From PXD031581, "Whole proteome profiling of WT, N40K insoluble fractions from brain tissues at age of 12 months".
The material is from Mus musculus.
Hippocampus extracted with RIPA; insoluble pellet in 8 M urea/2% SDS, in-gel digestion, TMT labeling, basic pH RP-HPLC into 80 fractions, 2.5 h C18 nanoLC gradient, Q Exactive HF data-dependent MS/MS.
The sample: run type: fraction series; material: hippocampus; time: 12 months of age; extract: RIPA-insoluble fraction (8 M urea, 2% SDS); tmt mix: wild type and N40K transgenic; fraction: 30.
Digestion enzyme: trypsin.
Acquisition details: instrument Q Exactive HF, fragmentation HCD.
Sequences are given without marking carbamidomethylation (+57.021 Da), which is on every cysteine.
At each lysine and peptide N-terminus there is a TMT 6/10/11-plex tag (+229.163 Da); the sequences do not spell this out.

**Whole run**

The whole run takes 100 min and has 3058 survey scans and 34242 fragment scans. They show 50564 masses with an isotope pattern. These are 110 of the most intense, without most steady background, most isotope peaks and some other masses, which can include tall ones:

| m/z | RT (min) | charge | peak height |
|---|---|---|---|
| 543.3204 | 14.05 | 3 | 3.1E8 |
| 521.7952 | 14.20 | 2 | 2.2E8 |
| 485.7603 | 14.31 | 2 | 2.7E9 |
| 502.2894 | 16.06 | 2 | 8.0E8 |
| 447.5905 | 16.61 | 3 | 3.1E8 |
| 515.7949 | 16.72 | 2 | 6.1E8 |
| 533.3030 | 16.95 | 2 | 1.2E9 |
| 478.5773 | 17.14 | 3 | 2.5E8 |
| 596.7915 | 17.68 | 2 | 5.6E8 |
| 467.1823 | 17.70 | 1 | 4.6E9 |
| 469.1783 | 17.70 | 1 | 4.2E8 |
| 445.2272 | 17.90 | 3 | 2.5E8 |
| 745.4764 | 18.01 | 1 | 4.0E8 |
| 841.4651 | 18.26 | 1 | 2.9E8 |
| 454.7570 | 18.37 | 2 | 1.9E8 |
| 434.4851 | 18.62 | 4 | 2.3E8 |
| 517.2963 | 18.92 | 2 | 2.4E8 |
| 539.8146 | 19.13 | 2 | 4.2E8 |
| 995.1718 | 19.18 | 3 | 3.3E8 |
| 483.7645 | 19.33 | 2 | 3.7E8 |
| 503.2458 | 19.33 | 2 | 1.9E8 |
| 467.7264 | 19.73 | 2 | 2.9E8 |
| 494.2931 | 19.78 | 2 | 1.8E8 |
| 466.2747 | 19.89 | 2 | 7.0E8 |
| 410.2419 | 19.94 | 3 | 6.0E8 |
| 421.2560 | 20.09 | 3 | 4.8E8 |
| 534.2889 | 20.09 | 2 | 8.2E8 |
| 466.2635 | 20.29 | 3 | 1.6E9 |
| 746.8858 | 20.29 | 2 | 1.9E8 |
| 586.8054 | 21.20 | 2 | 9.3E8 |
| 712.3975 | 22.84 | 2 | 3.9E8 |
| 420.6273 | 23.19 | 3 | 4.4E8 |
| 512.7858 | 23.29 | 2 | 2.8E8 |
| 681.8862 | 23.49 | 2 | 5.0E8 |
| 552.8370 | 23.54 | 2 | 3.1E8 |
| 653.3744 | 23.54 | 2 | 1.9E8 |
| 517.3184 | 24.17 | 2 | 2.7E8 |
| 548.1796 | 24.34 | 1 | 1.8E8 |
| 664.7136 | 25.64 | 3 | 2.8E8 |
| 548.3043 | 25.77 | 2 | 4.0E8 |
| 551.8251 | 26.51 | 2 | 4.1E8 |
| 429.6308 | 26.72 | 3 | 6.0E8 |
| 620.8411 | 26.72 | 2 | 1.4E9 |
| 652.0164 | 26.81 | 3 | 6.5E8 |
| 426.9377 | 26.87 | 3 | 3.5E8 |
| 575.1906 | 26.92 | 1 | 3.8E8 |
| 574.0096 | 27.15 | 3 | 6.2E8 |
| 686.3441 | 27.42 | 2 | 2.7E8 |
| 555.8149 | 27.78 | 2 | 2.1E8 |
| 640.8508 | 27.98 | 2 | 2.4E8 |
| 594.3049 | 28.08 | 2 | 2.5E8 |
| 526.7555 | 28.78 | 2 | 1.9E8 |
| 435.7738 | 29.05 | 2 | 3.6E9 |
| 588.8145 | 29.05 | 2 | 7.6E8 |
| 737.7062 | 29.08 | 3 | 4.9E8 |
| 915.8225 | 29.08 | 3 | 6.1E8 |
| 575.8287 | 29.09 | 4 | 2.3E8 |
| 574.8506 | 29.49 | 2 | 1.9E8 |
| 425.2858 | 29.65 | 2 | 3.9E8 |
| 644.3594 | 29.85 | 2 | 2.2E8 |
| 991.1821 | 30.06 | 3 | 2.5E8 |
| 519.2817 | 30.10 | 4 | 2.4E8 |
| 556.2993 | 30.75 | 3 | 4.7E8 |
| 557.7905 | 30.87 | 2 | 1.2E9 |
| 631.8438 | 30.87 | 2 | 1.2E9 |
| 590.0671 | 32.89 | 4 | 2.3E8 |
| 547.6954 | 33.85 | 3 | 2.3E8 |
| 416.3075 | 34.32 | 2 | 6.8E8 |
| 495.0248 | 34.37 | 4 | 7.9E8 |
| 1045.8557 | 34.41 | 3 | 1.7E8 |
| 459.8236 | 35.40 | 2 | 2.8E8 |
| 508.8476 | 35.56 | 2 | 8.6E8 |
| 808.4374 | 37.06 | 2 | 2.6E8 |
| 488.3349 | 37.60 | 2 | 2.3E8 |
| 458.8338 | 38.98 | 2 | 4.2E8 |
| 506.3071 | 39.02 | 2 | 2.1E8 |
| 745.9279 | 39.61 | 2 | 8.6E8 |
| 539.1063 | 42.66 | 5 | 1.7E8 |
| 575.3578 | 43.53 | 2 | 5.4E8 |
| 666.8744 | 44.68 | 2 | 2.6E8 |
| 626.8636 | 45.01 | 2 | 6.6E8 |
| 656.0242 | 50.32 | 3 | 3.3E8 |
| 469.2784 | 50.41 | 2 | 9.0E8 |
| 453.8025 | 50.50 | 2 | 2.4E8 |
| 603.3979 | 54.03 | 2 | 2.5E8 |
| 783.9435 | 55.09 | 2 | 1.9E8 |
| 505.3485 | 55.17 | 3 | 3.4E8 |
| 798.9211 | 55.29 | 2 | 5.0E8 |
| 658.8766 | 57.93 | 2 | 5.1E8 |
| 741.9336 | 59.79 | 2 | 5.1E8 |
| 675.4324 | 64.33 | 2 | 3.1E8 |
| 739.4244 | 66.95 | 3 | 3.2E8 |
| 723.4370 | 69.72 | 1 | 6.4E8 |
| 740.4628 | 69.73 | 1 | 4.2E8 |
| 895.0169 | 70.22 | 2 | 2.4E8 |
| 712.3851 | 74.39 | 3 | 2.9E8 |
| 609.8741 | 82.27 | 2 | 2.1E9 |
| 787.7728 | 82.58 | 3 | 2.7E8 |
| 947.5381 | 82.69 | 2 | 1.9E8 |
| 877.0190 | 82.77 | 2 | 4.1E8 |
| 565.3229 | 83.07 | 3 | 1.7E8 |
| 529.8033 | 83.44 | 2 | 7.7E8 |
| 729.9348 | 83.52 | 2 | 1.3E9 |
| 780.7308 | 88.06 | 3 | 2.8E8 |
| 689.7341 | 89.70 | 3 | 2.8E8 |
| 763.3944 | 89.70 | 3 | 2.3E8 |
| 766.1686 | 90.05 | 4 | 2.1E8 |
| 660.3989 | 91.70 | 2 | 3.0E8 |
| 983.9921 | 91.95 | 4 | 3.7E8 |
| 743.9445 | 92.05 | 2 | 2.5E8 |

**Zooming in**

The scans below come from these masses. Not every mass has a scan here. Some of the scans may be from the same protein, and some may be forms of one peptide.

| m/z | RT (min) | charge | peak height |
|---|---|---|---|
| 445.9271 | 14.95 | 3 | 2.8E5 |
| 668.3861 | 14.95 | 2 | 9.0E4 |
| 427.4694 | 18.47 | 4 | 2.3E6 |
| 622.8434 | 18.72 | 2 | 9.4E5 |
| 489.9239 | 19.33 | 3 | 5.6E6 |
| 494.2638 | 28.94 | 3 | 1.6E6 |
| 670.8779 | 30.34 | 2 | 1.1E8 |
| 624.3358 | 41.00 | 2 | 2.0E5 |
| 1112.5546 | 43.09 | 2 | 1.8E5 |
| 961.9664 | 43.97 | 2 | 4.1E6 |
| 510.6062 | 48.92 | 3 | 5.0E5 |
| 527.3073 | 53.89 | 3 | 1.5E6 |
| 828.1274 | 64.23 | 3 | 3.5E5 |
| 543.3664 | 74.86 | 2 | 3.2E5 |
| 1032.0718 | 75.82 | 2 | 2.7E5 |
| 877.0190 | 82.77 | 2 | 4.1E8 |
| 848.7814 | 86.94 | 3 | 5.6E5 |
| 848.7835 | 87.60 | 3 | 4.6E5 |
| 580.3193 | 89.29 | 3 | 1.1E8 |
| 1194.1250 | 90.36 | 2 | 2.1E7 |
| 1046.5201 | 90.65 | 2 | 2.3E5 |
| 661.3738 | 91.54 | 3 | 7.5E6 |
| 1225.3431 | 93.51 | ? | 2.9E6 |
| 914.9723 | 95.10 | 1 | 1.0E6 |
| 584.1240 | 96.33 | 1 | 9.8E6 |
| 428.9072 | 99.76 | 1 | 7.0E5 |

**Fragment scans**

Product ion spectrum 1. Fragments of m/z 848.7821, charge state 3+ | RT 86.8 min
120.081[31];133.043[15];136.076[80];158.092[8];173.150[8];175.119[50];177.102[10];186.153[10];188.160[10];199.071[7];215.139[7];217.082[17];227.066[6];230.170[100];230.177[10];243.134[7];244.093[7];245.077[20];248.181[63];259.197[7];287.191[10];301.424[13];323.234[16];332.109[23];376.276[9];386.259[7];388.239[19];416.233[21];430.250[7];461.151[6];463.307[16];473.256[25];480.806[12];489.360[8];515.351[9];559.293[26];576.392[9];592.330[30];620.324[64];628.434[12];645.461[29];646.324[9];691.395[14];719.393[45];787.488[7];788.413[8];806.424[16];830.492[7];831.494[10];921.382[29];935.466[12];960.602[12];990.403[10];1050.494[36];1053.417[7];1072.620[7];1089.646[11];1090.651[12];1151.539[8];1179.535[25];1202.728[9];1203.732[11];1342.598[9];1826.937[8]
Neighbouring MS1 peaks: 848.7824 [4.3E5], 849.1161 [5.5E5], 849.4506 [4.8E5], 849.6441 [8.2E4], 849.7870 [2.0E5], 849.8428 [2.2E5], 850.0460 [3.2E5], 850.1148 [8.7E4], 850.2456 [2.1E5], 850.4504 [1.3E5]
Best match: GQ(deam)GFVSEDEYLEISDIKR
Confidence in the match: confident, 99%
Source protein: Opioid binding protein/cell adhesion molecule-like (Opcml, G5E8G3)
What each peak is:
y1+	175.119
y3+	645.461
y3++	323.234
y6+	960.602
y6++	480.806
y7+	1089.646
y8+	1202.728
b1+	287.191
b2+	416.233
b3+	473.256
b4+	620.324
b5+	719.393
b6+	806.424
b7+	935.466
b8+	1050.494
b9+	1179.535
b10+	1342.598
y1-NH3+	158.092
y2-NH3+	515.351
y3-NH3+	628.434
y5-NH3+	830.492
y7-NH3+	1072.620
b6-H2O+	788.413
a1+	259.197
a2+	388.239
a4+	592.330
a5+	691.395
a9+	1151.539
internal SE-H2O	199.071
internal LE-CO	215.139
internal SE	217.082
internal ED-H2O	227.066
internal LE	243.134
internal ED	245.077
internal SED	332.109
internal SEDE	461.151
imm F	120.081
imm Y	136.076
intact tag	230.170
y7+ 13C	1090.651
y8+ 13C	1203.732

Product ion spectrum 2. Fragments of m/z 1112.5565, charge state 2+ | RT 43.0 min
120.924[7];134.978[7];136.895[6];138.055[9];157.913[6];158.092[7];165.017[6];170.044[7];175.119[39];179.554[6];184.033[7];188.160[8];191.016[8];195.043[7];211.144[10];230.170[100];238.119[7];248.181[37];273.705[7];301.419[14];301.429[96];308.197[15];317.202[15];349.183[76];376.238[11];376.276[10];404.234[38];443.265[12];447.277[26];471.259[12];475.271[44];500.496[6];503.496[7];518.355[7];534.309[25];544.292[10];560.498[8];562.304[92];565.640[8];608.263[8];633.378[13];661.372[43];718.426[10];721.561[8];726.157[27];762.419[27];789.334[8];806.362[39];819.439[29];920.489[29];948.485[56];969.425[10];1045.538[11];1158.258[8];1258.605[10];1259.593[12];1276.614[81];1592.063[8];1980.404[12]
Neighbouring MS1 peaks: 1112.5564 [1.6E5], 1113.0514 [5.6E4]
Best match: SSASVTGEPPLYPTGSDSSR
Confidence in the match: confident, 99%
Source protein: Nuclear pore complex protein Nup214 (Nup214, Q80U93)
What each peak is:
y1+	175.119
y3+	349.183
y6+	608.263
y8+	806.362
y9+	969.425
y12+	1276.614
b1+	317.202
b2+	404.234
b3+	475.271
b4+	562.304
b5+	661.372
b6+	762.419
b7+	819.439
b8+	948.485
b9+	1045.538
y1-NH3+	158.092
y8-NH3+	789.334
y12-H2O+	1258.605
y12-NH3+	1259.593
b4-H2O+	544.292
a2+	376.238
a3+	447.277
a4+	534.309
a5+	633.378
a8+	920.489
internal PL	211.144
internal PPL	308.197
internal PPLY	471.259
intact tag	230.170

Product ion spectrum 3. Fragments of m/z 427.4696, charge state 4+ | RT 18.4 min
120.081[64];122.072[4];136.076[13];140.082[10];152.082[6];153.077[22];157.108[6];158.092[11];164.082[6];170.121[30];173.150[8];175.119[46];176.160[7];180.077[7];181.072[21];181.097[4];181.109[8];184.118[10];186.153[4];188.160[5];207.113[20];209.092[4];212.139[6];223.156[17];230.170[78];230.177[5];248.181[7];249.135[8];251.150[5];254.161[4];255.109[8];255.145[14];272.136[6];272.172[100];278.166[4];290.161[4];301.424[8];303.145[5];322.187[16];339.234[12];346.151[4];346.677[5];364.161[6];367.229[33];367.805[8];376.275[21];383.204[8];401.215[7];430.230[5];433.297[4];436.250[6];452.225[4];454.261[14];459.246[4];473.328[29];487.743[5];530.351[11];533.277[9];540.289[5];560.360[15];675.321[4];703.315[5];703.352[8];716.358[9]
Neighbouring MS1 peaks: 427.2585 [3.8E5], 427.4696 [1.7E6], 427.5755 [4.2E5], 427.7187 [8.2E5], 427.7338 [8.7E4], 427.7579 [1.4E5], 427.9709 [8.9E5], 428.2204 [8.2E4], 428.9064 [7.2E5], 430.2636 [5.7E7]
Best match: HSFDDRYREPR
Confidence in the match: confident, 99%
Source protein: Dedicator of cytokinesis protein 10 (Dock10, Q8BZN6)
What each peak is:
y1+	175.119
y2+	272.172
y3+	401.215
b1+	367.229
b1++	184.118
b2+	454.261
b4+	716.358
y1-H2O+	157.108
y1-NH3+	158.092
y2-H2O+	254.161
y2-NH3+	255.145
y3-H2O+	383.204
y4-NH3+	540.289
y5-NH3+	703.352
y6-NH3++	430.230
y7-NH3++	487.743
b2-H2O+	436.250
a1+	339.234
internal DR	272.136
imm F	120.081
imm Y	136.076
intact tag	230.170

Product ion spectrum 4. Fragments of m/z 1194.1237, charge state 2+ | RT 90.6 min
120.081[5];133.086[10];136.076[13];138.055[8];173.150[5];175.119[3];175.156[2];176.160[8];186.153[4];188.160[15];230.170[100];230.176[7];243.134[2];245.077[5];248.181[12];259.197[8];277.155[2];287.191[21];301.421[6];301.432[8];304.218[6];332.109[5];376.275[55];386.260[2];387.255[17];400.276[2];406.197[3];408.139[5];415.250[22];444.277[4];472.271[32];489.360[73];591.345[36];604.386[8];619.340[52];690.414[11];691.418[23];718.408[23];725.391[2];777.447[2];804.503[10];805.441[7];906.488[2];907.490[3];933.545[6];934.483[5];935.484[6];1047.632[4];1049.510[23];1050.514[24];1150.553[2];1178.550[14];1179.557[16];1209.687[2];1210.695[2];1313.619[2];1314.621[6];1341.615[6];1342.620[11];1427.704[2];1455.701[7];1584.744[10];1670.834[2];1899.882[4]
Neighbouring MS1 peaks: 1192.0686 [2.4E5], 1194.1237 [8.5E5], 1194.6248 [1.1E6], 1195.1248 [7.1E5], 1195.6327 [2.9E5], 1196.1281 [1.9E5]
Best match: GQGFVSEDEYLEISDIK
Confidence in the match: confident, 99%
Source protein: Opioid binding protein/cell adhesion molecule-like (Opcml, G5E8G3)
What each peak is:
y1+	376.275
y2+	489.360
y3+	604.386
y4+	691.418
y5+	804.503
y6+	933.545
y8+	1209.687
b1+	287.191
b2+	415.250
b3+	472.271
b4+	619.340
b5+	718.408
b6+	805.441
b7+	934.483
b8+	1049.510
b9+	1178.550
b10+	1341.615
a1+	259.197
a2+	387.255
a3+	444.277
a4+	591.345
a5+	690.414
a6+	777.447
a7+	906.488
a9+	1150.553
a10+	1313.619
internal LE	243.134
internal ED	245.077
internal YL	277.155
internal SED	332.109
internal EYL	406.197
internal DEY	408.139
imm F	120.081
imm Y	136.076
intact tag	230.170
a7+ 13C	907.490
b8+ 13C	1050.514
b9+ 13C	1179.557
y8+ 13C	1210.695

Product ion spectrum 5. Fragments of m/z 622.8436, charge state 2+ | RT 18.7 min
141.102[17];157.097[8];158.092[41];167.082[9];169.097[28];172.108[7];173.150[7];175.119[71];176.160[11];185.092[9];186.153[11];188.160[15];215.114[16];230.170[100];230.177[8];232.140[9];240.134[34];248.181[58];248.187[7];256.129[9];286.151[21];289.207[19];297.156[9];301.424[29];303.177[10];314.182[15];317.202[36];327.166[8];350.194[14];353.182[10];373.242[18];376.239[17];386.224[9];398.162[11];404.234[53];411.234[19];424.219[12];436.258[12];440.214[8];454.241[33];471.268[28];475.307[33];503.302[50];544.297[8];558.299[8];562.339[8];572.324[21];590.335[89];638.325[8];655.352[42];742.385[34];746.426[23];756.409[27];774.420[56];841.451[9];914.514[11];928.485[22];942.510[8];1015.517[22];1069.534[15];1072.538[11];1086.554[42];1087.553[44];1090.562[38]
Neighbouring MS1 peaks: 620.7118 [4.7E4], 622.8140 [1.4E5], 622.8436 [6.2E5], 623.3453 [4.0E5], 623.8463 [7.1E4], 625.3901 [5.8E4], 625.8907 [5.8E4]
Best match: SSVSPSPAAGR
Confidence in the match: confident, 99%
Source protein: Nuclear pore complex protein Nup214 (Nup214, Q80U93)
What each peak is:
y1+	175.119
y2+	232.140
y3+	303.177
y5+	471.268
y6+	558.299
y7+	655.352
y8+	742.385
y9+	841.451
y10+	928.485
b1+	317.202
b2+	404.234
b3+	503.302
b4+	590.335
b6+	774.420
b8+	942.510
y1-NH3+	158.092
y2-NH3+	215.114
y3-NH3+	286.151
y5-NH3+	454.241
y7-NH3+	638.325
b2-H2O+	386.224
b4-H2O+	572.324
b6-H2O+	756.409
a1+	289.207
a2+	376.239
a3+	475.307
a4+	562.339
a6+	746.426
a8+	914.514
internal PA-CO	141.102
internal SP-CO	157.097
internal SP-H2O	167.082
internal PA	169.097
internal SP	185.092
internal PAA	240.134
internal SPA	256.129
internal PAAG	297.156
internal SPAA	327.166
internal PSPA	353.182
internal PSPAA	424.219
intact tag	230.170

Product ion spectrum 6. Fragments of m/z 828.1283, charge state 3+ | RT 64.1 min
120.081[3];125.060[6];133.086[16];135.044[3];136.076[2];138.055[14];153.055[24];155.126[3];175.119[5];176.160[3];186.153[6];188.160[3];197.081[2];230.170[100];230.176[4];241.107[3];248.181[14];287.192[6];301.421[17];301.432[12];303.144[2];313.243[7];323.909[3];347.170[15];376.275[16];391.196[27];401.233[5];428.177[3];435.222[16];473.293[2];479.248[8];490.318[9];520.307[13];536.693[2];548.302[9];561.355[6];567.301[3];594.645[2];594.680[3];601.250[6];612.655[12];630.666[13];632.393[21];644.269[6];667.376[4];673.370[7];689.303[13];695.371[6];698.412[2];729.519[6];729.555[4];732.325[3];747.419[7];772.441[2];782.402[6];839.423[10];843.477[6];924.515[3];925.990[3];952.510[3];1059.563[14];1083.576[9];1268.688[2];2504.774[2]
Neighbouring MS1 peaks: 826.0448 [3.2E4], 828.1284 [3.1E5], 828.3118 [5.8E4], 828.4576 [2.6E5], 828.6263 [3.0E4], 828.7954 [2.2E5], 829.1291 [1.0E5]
Best match: GGGFFSGLGGKPSQDAANK
Confidence in the match: confident, 99%
Source protein: Nuclear pore complex protein Nup214 (Nup214, Q80U93)
What each peak is:
y1+	376.275
y2+	490.318
y3+	561.355
y4+	632.393
y5+	747.419
y8+	1059.563
b1+	287.192
b3+	401.233
b4+	548.302
b5+	695.371
b6+	782.402
b7+	839.423
b8+	952.510
b15++	925.990
y2-NH3+	473.293
a4+	520.307
a5+	667.376
a8+	924.515
internal PSQD	428.177
imm F	120.081
intact tag	230.170

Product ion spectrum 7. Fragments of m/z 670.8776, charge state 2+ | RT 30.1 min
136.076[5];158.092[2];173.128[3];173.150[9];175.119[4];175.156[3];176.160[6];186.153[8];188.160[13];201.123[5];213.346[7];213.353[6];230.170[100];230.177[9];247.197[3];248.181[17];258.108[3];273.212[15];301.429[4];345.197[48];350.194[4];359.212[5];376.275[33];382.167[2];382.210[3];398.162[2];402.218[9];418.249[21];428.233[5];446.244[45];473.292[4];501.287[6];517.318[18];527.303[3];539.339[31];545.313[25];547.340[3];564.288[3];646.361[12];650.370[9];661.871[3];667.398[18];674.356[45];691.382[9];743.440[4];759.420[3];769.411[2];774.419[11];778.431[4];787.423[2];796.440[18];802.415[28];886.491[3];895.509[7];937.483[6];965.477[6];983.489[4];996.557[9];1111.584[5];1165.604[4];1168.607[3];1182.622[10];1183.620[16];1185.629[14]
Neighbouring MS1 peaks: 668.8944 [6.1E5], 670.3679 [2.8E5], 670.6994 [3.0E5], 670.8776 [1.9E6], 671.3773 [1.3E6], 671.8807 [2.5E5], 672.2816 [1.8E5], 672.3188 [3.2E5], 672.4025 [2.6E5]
Best match: DTVEQYK
Confidence in the match: confident, 99%
Source protein: Unconventional myosin-Id (Myo1d, Q5SYD0)
What each peak is:
y1+	376.275
y2+	539.339
y3+	667.398
y4+	796.440
y5+	895.509
y6+	996.557
b1+	345.197
b2+	446.244
b3+	545.313
b4+	674.356
b5+	802.415
b6+	965.477
y3-NH3+	650.370
y4-H2O+	778.431
b2-H2O+	428.233
b3-H2O+	527.303
a2+	418.249
a3+	517.318
a4+	646.361
a5+	774.419
a6+	937.483
prec-H2O++	661.871
internal TV-CO	173.128
internal TV	201.123
internal EQ	258.108
imm Y	136.076
intact tag	230.170

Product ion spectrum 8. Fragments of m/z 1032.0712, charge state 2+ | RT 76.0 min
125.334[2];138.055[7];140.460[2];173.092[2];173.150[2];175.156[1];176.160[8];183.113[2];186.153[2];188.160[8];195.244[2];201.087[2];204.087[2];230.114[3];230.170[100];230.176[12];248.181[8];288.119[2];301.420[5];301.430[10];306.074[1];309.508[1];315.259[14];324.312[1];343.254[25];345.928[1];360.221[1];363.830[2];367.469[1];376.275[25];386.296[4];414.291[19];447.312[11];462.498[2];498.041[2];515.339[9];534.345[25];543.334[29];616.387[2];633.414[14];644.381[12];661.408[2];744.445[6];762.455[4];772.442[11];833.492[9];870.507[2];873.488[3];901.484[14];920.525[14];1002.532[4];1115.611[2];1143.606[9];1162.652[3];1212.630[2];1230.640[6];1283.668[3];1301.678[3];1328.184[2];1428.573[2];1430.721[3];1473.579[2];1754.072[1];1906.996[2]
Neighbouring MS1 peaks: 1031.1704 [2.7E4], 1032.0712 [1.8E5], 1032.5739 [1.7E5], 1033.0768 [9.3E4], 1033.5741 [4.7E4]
Best match: LAETQEEISAEVSAK
Confidence in the match: confident, 99%
Source protein: Putative RNA-binding protein Luc7-like 1 (Luc7l, Q9CYI4)
What each peak is:
y1+	376.275
y2+	447.312
y3+	534.345
y4+	633.414
y5+	762.455
y6+	833.492
y7+	920.525
y9+	1162.652
b1+	343.254
b2+	414.291
b3+	543.334
b4+	644.381
b5+	772.442
b6+	901.484
b8+	1143.606
b9+	1230.640
b10+	1301.678
b11+	1430.721
y4-NH3+	616.387
y5-H2O+	744.445
b9-H2O+	1212.630
b10-H2O+	1283.668
a1+	315.259
a2+	386.296
a3+	515.339
a6+	873.488
a8+	1115.611
internal AE-CO	173.092
internal AE	201.087
internal TQ	230.114
internal SAE	288.119
intact tag	230.170

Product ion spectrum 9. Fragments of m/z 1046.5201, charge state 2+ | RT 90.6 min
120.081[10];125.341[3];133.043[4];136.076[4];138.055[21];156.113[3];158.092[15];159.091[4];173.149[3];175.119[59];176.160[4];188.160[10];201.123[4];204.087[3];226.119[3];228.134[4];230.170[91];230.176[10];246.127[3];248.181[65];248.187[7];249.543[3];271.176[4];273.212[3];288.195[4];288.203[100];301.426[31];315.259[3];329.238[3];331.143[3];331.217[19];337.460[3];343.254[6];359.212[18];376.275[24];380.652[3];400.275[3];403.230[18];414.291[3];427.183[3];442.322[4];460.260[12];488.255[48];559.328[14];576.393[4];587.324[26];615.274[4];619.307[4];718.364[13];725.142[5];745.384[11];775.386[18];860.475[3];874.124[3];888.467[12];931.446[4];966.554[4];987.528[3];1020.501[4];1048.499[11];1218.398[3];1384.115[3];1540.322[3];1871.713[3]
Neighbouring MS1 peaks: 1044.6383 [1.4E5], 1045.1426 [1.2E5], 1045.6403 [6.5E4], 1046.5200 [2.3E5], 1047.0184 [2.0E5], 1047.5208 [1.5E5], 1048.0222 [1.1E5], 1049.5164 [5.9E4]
Best match: EEVMGLCIGELNDDIR
Confidence in the match: confident, 99%
Source protein: Lys-63-specific deubiquitinase BRCC36 (Brcc3, P46737)
What each peak is:
y1+	175.119
y2+	288.203
y3+	403.230
y6+	745.384
y8+	931.446
b1+	359.212
b2+	488.255
b3+	587.324
b4+	718.364
b5+	775.386
b6+	888.467
b7+	1048.499
y1-NH3+	158.092
y2-NH3+	271.176
y5-NH3+	615.274
a1+	331.217
a2+	460.260
a3+	559.328
a6+	860.475
a7+	1020.501
internal LN	228.134
internal GLC	331.143
imm C(cam)	133.043
intact tag	230.170

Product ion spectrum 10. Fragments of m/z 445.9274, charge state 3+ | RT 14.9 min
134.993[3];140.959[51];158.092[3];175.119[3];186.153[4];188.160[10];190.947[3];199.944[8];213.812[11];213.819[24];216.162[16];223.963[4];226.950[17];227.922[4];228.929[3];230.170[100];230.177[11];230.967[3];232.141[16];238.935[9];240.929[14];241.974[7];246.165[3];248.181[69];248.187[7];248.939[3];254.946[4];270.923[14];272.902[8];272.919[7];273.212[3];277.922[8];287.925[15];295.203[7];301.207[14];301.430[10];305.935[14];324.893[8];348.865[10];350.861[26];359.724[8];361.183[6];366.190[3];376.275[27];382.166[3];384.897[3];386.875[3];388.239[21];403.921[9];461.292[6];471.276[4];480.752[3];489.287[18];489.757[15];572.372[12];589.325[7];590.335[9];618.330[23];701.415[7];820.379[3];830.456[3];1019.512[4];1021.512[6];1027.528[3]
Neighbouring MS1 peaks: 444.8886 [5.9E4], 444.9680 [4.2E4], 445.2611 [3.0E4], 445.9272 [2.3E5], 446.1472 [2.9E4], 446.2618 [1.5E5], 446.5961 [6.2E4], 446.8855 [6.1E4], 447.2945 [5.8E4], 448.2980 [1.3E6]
Best match: ASTEEGRK
Confidence in the match: confident, 99%
Source protein: Small ribosomal subunit protein mS29 (Dap3, Q9ER88)
What each peak is:
y1+	376.275
y3++	295.203
y4++	359.724
b1+	301.207
b2+	388.239
b3+	489.287
b4+	618.330
b7++	480.752
y3-NH3+	572.372
y4-NH3+	701.415
y5-NH3+	830.456
b3-H2O+	471.276
a1+	273.212
a3+	461.292
a4+	590.335
intact tag	230.170

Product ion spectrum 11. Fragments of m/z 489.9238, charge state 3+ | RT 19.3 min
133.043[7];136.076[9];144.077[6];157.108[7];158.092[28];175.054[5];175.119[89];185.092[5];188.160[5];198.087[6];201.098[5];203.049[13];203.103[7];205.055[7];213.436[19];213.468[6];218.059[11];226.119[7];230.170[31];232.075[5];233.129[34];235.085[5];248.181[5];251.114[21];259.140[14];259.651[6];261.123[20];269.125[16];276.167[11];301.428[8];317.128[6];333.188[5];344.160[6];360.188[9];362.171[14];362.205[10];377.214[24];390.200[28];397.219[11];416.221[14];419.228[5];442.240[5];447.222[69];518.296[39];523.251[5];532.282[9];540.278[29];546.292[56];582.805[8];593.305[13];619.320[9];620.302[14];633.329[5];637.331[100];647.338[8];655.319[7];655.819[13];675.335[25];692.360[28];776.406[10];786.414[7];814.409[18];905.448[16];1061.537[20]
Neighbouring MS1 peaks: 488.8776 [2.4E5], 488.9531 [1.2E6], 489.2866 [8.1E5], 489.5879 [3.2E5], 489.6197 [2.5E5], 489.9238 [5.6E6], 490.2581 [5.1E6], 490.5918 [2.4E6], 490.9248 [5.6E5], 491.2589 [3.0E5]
Best match: CGVERPYTTR
Confidence in the match: confident, 99%
Source protein: Dedicator of cytokinesis protein 10 (Dock10, Q8BZN6)
What each peak is:
y1+	175.119
y2+	276.167
y3+	377.214
y4+	540.278
y5+	637.331
y6++	397.219
b1+	390.200
b2+	447.222
b3+	546.292
b4+	675.335
b5++	416.221
y1-H2O+	157.108
y1-NH3+	158.092
y2-NH3+	259.140
y3-NH3+	360.188
y4-NH3+	523.251
y5-H2O+	619.320
y5-NH3+	620.302
y6-NH3+	776.406
y7-NH3+	905.448
y9-NH3+	1061.537
b5-NH3+	814.409
a1+	362.205
a2+	419.228
a3+	518.296
a4+	647.338
internal TT-H2O	185.092
internal TT	203.103
internal PY-CO	233.129
internal PY	261.123
internal PYT-H2O	344.160
internal PYT	362.171
internal GVER	442.240
imm C(cam)	133.043
imm Y	136.076
intact tag	230.170

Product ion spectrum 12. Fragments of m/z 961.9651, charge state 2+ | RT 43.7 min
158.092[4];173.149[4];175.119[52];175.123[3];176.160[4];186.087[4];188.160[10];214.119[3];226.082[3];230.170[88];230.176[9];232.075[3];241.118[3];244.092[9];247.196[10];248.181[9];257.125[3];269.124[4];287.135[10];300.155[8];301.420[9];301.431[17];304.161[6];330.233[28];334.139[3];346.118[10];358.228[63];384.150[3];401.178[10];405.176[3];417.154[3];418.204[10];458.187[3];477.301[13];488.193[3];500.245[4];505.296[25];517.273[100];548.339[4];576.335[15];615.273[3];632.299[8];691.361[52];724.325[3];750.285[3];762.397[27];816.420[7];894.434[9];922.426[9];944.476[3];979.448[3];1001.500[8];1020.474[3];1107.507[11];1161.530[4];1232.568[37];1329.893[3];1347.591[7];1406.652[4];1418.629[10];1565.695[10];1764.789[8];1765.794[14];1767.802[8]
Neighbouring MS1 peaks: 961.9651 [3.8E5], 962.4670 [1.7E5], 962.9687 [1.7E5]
Best match: QFADACGQALDVNER
Confidence in the match: confident, 99%
Source protein: Dedicator of cytokinesis protein 10 (Dock10, Q8BZN6)
What each peak is:
y1+	175.119
y2+	304.161
y3+	418.204
y4+	517.273
y5+	632.299
y7+	816.420
y8+	944.476
y9+	1001.500
y10+	1161.530
y11+	1232.568
y12+	1347.591
y13+	1418.629
y14+	1565.695
b1+	358.228
b2+	505.296
b3+	576.335
b4+	691.361
b5+	762.397
b6+	922.426
b7+	979.448
b8+	1107.507
b11+	1406.652
y1-NH3+	158.092
y2-NH3+	287.135
y3-NH3+	401.178
y4-NH3+	500.245
y5-NH3+	615.273
a1+	330.233
a2+	477.301
a3+	548.339
a6+	894.434
internal GQ	186.087
internal VN	214.119
internal NE-H2O	226.082
internal AC	232.075
internal NE	244.092
internal GQA	257.125
internal ALD	300.155
internal FAD	334.139
internal CGQ	346.118
internal FADA	405.176
internal ACGQ	417.154
internal DVNE	458.187
intact tag	230.170

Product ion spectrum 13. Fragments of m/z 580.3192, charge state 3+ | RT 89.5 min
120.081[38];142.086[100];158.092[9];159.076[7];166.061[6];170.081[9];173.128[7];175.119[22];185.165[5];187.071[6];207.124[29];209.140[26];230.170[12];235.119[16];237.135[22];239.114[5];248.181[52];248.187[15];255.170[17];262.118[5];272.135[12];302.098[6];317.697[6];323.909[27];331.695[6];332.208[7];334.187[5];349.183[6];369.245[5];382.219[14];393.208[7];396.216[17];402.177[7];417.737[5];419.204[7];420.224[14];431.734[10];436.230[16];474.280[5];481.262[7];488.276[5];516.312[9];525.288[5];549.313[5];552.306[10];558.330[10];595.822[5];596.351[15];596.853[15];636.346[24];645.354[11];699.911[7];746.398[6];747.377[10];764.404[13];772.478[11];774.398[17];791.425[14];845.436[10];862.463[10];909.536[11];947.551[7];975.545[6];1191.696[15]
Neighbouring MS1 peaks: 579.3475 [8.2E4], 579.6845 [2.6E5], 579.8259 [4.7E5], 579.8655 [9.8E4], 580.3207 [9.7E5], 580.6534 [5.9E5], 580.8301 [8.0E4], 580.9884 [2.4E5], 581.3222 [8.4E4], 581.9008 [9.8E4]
Best match: RFEEALQSIFNR
Confidence in the match: confident, 99%
Source protein: Unconventional myosin-Id (Myo1d, Q5SYD0)
What each peak is:
y1+	175.119
y3+	436.230
y4+	549.313
y5+	636.346
y6+	764.404
b3++	331.695
b4+	791.425
b4++	396.216
b5+	862.463
b5++	431.734
b6+	975.545
b6++	488.276
b7++	552.306
b8++	595.822
y1-NH3+	158.092
y2-NH3+	272.135
y3-NH3+	419.204
y6-H2O+	746.398
y6-NH3+	747.377
b2-NH3+	516.312
b3-NH3+	645.354
b4-NH3+	774.398
b5-NH3+	845.436
a6+	947.551
imm F	120.081
intact tag	230.170

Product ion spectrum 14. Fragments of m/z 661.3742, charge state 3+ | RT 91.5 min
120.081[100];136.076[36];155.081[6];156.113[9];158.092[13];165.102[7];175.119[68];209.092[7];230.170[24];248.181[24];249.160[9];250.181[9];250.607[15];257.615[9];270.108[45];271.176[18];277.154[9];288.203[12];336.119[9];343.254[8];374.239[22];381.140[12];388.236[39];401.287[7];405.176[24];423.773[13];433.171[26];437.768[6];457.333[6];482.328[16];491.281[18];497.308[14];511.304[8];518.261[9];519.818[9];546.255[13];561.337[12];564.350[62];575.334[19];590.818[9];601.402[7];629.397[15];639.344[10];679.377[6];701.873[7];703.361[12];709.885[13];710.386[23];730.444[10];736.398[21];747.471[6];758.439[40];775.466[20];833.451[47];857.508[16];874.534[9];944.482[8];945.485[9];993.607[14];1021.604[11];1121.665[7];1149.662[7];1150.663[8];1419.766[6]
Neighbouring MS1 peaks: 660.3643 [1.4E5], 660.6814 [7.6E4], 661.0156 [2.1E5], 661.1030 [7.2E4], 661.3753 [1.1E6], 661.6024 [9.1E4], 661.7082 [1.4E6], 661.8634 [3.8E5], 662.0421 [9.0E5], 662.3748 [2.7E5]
Best match: LRFEVFQPGDYIIR
Confidence in the match: confident, 99%
Source protein: Potassium/sodium hyperpolarization-activated cyclic nucleotide-gated channel 1 (Hcn1, O88704) (or a close relative)
What each peak is:
y1+	175.119
y2+	288.203
y3+	401.287
y4+	564.350
y5+	679.377
y6+	736.398
y7+	833.451
b1+	343.254
b2++	250.181
b4+	775.466
b4++	388.236
b5+	874.534
b5++	437.768
b6+	1021.604
b6++	511.304
b7+	1149.662
b7++	575.334
b10++	709.885
y1-NH3+	158.092
y2-NH3+	271.176
y8-NH3+	944.482
b2-NH3+	482.328
b3-NH3+	629.397
b4-NH3+	758.439
b5-NH3+	857.508
a4+	747.471
a6+	993.607
a7+	1121.665
internal PG	155.081
internal YI-CO	249.160
internal PGD	270.108
internal YI	277.154
internal GDY	336.119
internal PGDY	433.171
internal PGDYI	546.255
imm F	120.081
imm Y	136.076
intact tag	230.170
y8-NH3+ 13C	945.485
b7+ 13C	1150.663

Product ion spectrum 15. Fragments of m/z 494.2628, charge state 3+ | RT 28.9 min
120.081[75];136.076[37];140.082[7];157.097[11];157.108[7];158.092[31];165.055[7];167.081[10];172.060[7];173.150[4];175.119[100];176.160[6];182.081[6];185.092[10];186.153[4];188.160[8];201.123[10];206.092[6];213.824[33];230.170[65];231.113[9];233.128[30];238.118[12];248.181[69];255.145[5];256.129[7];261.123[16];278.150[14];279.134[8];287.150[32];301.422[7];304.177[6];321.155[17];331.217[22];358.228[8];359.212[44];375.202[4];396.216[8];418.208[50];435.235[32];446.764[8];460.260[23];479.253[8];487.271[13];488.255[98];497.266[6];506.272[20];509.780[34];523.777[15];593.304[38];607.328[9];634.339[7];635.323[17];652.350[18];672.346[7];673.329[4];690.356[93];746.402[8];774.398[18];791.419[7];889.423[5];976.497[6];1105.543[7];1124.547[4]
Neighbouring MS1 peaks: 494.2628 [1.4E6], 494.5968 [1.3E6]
Best match: EEFRPSAPYR
Confidence in the match: confident, 99%
Source protein: 4-aminobutyrate aminotransferase, mitochondrial (Abat, P61922)
What each peak is:
y1+	175.119
y3+	435.235
y4+	506.272
y5+	593.304
y6+	690.356
y8++	497.266
b1+	359.212
b2+	488.255
b3+	635.323
b4+	791.419
b4++	396.216
b7++	523.777
y1-H2O+	157.108
y1-NH3+	158.092
y2-NH3+	321.155
y3-NH3+	418.208
y6-H2O+	672.346
y6-NH3+	673.329
y8-NH3+	976.497
y9-NH3+	1105.543
b4-NH3+	774.398
b6-H2O++	479.253
a1+	331.217
a2+	460.260
a3+	607.328
internal PS-CO	157.097
internal PS-H2O	167.081
internal PS	185.092
internal PY-CO	233.128
internal PSA-H2O	238.118
internal PSA	256.129
internal PY	261.123
internal FR	304.177
imm F	120.081
imm Y	136.076
intact tag	230.170

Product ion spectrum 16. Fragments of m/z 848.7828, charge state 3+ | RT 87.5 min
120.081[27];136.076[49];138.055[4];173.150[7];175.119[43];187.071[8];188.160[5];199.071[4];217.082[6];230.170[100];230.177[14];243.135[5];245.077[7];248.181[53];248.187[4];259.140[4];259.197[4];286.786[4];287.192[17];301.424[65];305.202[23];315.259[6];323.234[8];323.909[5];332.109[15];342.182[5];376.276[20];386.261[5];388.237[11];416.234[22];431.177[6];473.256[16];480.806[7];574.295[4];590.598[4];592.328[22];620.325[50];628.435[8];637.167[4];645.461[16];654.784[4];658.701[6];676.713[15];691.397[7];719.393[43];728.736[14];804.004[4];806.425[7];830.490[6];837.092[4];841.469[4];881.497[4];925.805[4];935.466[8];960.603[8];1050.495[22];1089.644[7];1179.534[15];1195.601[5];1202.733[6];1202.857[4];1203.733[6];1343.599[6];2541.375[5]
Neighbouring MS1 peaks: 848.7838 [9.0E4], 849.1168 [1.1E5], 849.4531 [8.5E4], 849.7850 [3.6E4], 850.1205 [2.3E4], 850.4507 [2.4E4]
Same precursor as scan 1. Shared peaks include scan 1's b9+, y1+, y3+, y3++, y6+, y6++, y7+ and y8+.
Best match: GQ(deam)GFVSEDEYLEISDIKR
Confidence in the match: confident, 99%
Source protein: Opioid binding protein/cell adhesion molecule-like (Opcml, G5E8G3)
What each peak is:
y1+	175.119
y3+	645.461
y3++	323.234
y6+	960.603
y6++	480.806
y7+	1089.644
y8+	1202.733
b1+	287.192
b2+	416.234
b3+	473.256
b4+	620.325
b5+	719.393
b6+	806.425
b7+	935.466
b8+	1050.495
b9+	1179.534
y3-NH3+	628.435
y5-NH3+	830.490
a1+	259.197
a2+	388.237
a4+	592.328
a5+	691.397
internal Q(deam)G	187.071
internal SE-H2O	199.071
internal SE	217.082
internal LE	243.135
internal ED	245.077
internal SED	332.109
internal VSED	431.177
imm F	120.081
imm Y	136.076
intact tag	230.170
y8+ 13C	1203.733

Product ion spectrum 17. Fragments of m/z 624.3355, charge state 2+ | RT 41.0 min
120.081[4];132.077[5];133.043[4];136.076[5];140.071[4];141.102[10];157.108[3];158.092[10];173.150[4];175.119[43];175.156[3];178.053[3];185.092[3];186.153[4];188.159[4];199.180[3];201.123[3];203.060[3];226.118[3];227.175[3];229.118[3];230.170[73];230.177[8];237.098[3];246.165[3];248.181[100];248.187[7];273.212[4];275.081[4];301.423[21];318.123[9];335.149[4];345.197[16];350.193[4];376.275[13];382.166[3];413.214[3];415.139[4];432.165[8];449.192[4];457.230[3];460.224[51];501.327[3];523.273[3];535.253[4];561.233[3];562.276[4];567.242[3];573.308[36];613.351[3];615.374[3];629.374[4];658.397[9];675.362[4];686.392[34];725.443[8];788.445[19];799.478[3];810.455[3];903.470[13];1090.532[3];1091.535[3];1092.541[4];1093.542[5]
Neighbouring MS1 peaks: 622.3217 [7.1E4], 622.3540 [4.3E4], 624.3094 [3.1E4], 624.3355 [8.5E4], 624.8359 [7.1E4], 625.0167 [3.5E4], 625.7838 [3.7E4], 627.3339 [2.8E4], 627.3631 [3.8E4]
Best match: DDILINCR
Confidence in the match: confident, 99%
Source protein: DDB1- and CUL4-associated factor 6 (Dcaf6, Q9DC22)
What each peak is:
y1+	175.119
y2+	335.149
y3+	449.192
y4+	562.276
y5+	675.362
y6+	788.445
y7+	903.470
b1+	345.197
b2+	460.224
b3+	573.308
b4+	686.392
b5+	799.478
y1-H2O+	157.108
y1-NH3+	158.092
y2-NH3+	318.123
y3-NH3+	432.165
a4+	658.397
internal IL-CO	199.180
internal DI-CO	201.123
internal IL	227.175
internal DI	229.118
internal NC	275.081
imm C(cam)	133.043
intact tag	230.170

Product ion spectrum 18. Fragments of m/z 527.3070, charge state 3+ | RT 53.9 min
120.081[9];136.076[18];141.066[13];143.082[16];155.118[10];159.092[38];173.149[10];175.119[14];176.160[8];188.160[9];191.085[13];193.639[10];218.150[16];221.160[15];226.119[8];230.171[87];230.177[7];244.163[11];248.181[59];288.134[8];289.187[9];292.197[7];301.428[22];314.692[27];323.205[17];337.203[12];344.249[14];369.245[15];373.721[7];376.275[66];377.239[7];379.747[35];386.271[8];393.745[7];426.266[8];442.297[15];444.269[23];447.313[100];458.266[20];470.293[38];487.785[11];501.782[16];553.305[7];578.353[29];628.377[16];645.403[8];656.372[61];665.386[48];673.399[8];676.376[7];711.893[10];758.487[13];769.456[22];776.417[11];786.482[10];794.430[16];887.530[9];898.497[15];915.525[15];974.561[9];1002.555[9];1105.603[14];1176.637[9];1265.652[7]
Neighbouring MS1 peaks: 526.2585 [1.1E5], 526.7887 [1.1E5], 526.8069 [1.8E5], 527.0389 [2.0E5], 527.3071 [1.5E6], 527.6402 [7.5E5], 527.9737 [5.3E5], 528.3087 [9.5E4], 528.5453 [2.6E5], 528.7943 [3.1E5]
Best match: RTWLESMAK
Confidence in the match: confident, 99%
Source protein: Dedicator of cytokinesis protein 10 (Dock10, Q8BZN6)
What each peak is:
y1+	376.275
y2+	447.313
y3+	578.353
y4+	665.386
y5+	794.430
b1+	386.271
b1++	193.639
b2++	244.163
b3+	673.399
b3++	337.203
b4+	786.482
b4++	393.745
b5+	915.525
b5++	458.266
b6+	1002.555
b6++	501.782
y5-H2O+	776.417
y8-H2O+	1176.637
b2-NH3+	470.293
b3-NH3+	656.372
b4-NH3+	769.456
b5-NH3+	898.497
a3+	645.403
a4+	758.487
a5+	887.530
a6+	974.561
internal TW	288.134
imm W	159.092
intact tag	230.171

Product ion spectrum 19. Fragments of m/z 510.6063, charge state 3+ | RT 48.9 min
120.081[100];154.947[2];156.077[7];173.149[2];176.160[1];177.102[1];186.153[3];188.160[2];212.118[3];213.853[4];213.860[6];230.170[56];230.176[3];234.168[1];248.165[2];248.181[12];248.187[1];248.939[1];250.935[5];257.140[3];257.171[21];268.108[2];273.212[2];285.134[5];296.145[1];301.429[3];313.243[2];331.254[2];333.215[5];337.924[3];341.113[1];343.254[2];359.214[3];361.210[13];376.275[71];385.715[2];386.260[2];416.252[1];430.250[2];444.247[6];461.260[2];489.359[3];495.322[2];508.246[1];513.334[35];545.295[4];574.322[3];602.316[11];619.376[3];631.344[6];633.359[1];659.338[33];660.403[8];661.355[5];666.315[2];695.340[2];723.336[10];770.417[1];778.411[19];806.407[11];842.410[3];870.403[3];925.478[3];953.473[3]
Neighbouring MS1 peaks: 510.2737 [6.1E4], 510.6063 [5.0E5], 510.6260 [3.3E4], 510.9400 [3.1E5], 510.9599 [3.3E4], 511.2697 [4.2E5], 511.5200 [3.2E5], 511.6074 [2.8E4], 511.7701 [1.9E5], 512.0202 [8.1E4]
Best match: MM(ox)TGGFFHK
Confidence in the match: confident, 98%
Source protein: 4-aminobutyrate aminotransferase, mitochondrial (Abat, P61922)
What each peak is:
y1+	376.275
y2+	513.334
y2++	257.171
y3+	660.403
y6++	461.260
b1+	361.210
b2+	508.246
b4+	666.315
b5+	723.336
b6+	870.403
y2-H2O+	495.322
b2-CH4SO+	444.247
b3-CH4SO+	545.295
b4-CH4SO+	602.316
b5-CH4SO+	659.338
b6-CH4SO+	806.407
b7-CH4SO+	953.473
a1+	333.215
a5+	695.340
a6+	842.410
internal FH-CO	257.140
internal FH	285.134
imm F	120.081
intact tag	230.170

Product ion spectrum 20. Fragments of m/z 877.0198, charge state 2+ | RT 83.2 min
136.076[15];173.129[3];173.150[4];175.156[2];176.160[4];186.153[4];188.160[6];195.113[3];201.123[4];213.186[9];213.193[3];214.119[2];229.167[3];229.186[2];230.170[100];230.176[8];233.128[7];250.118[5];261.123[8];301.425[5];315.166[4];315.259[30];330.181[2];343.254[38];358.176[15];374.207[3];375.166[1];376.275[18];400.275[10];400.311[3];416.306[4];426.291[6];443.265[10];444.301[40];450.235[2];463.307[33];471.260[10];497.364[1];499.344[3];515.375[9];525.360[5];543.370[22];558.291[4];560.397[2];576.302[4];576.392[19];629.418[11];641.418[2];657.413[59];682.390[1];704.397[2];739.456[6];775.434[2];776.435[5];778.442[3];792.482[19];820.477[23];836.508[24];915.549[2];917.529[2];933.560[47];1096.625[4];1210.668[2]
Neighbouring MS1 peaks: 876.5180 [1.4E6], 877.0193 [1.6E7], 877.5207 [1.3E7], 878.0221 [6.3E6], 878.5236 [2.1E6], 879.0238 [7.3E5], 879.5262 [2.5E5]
Best match: ITVNYPPYISK
Confidence in the match: confident, 99%
Source protein: Opioid binding protein/cell adhesion molecule-like (Opcml, G5E8G3)
What each peak is:
y1+	376.275
y2+	463.307
y3+	576.392
y4+	739.456
y5+	836.508
y6+	933.560
y7+	1096.625
y8+	1210.668
b1+	343.254
b2+	444.301
b3+	543.370
b4+	657.413
b5+	820.477
b6+	917.529
y6-H2O+	915.549
b2-H2O+	426.291
b3-H2O+	525.360
a1+	315.259
a2+	416.306
a3+	515.375
a4+	629.418
a5+	792.482
internal TV-CO	173.129
internal PP	195.113
internal TV	201.123
internal VN	214.119
internal YP-CO	233.128
internal YP	261.123
internal TVN	315.166
internal YPP	358.176
internal PYI	374.207
internal NYP	375.166
internal PPYI	471.260
internal PPYIS	558.291
imm Y	136.076
intact tag	230.170

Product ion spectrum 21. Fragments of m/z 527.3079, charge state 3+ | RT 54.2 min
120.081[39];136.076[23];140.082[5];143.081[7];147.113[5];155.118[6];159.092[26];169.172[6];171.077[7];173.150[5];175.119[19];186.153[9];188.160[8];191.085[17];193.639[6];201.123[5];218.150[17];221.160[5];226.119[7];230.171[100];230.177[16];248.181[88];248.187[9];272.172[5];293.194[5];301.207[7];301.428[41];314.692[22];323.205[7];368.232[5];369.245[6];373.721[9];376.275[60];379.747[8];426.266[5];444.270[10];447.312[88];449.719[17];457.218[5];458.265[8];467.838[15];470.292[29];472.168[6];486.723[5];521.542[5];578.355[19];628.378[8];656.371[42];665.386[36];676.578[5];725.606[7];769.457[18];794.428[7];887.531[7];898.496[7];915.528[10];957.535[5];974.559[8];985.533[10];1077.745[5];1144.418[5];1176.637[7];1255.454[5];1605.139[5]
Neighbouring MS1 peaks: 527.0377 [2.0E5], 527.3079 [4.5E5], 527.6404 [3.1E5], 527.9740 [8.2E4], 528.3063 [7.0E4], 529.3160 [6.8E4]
Same precursor as scan 18 and at about the same time. The peaks in common include that scan's b1++, b5+, b5++, y1+, y2+, y3+, y4+ and y5+.
Best match: RTWLESMAK
Confidence in the match: confident, 99%
Source protein: Dedicator of cytokinesis protein 10 (Dock10, Q8BZN6)
What each peak is:
y1+	376.275
y2+	447.312
y3+	578.355
y4+	665.386
y5+	794.428
b1++	193.639
b5+	915.528
b5++	458.265
y8-H2O+	1176.637
b2-NH3+	470.292
b3-NH3+	656.371
b4-NH3+	769.457
b5-NH3+	898.496
b6-NH3+	985.533
a5+	887.531
imm W	159.092
intact tag	230.171

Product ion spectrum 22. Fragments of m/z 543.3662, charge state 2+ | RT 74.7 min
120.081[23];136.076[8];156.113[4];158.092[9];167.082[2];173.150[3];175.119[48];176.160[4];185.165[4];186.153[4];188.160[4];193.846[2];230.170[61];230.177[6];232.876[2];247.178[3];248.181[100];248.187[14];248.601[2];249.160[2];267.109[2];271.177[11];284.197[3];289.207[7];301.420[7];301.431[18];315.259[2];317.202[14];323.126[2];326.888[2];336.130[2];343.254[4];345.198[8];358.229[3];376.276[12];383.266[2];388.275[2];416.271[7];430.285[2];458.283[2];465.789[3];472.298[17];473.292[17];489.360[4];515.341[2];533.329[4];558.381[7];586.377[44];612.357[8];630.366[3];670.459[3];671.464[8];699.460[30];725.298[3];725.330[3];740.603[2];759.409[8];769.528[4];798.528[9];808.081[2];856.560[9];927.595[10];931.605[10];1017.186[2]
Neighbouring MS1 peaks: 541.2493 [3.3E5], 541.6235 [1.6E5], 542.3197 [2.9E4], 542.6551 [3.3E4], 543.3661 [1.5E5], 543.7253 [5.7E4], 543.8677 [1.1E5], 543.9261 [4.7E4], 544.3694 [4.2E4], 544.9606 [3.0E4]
Best match: SVGLLVLR
Confidence in the match: confident, 99%
Source protein: Sphingomyelin phosphodiesterase 2 (Smpd2, O70572)
What each peak is:
y1+	175.119
y6+	670.459
y7+	769.528
b1+	317.202
b2+	416.271
b3+	473.292
b4+	586.377
b5+	699.460
b6+	798.528
y1-NH3+	158.092
y2-NH3+	271.177
a1+	289.207
a2+	388.275
a4+	558.381
a5+	671.464
internal GLL	284.197
internal VGLL	383.266
intact tag	230.170

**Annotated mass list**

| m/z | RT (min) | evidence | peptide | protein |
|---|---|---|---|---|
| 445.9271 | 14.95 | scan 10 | ASTEEGRK | Dap3 |
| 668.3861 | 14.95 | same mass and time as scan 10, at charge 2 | ASTEEGRK | Dap3 |
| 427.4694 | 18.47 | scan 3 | HSFDDRYREPR | Dock10 |
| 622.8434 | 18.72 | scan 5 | SSVSPSPAAGR | Nup214 |
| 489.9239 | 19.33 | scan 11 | CGVERPYTTR | Dock10 |
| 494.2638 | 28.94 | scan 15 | EEFRPSAPYR | Abat |
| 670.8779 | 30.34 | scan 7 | DTVEQYK | Myo1d |
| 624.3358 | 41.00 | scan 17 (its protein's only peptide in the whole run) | DDILINCR | Dcaf6 (rests on one peptide) |
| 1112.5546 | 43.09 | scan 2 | SSASVTGEPPLYPTGSDSSR | Nup214 |
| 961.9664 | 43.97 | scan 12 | QFADACGQALDVNER | Dock10 |
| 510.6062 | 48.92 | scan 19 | MM(ox)TGGFFHK | Abat |
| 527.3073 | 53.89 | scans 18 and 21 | RTWLESMAK | Dock10 |
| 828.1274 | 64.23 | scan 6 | GGGFFSGLGGKPSQDAANK | Nup214 |
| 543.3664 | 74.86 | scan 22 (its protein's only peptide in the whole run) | SVGLLVLR | Smpd2 (rests on one peptide) |
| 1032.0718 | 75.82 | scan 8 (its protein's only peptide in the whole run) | LAETQEEISAEVSAK | Luc7l (rests on one peptide) |
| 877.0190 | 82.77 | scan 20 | ITVNYPPYISK | Opcml |
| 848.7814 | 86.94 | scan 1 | GQ(deam)GFVSEDEYLEISDIKR | Opcml |
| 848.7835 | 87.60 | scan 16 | GQ(deam)GFVSEDEYLEISDIKR | Opcml |
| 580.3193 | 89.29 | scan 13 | RFEEALQSIFNR | Myo1d |
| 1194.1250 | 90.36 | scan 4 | GQGFVSEDEYLEISDIK | Opcml |
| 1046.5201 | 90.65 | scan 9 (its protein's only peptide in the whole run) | EEVMGLCIGELNDDIR | Brcc3 (rests on one peptide) |
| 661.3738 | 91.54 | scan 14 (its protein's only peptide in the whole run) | LRFEVFQPGDYIIR | Hcn1 (or a close relative) (rests on one peptide) |
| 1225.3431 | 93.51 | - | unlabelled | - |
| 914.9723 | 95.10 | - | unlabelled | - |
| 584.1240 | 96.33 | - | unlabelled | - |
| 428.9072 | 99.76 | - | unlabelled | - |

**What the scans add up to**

- Scans 1, 4, 16 and 20: 3 peptides of Opioid binding protein/cell adhesion molecule-like (Opcml, G5E8G3). These scans cover residues 177-194 and 218-228 of its 345 residues.
- Scans 2, 5 and 6: 3 peptides of Nuclear pore complex protein Nup214 (Nup214, Q80U93). These scans cover residues 489-508, 634-644 and 1877-1895 of its 2085 residues.
- Scans 3, 11, 12, 18 and 21: 4 peptides of Dedicator of cytokinesis protein 10 (Dock10, Q8BZN6). These scans cover residues 1186-1196, 1700-1708, 2103-2117 and 2158-2167 of its 2187 residues.
- Scans 7 and 13: 2 peptides of Unconventional myosin-Id (Myo1d, Q5SYD0). These scans cover residues 61-67 and 771-782 of its 1006 residues.
- Scans 15 and 19: 2 peptides of 4-aminobutyrate aminotransferase, mitochondrial (Abat, P61922). These scans cover residues 359-377 of its 500 residues.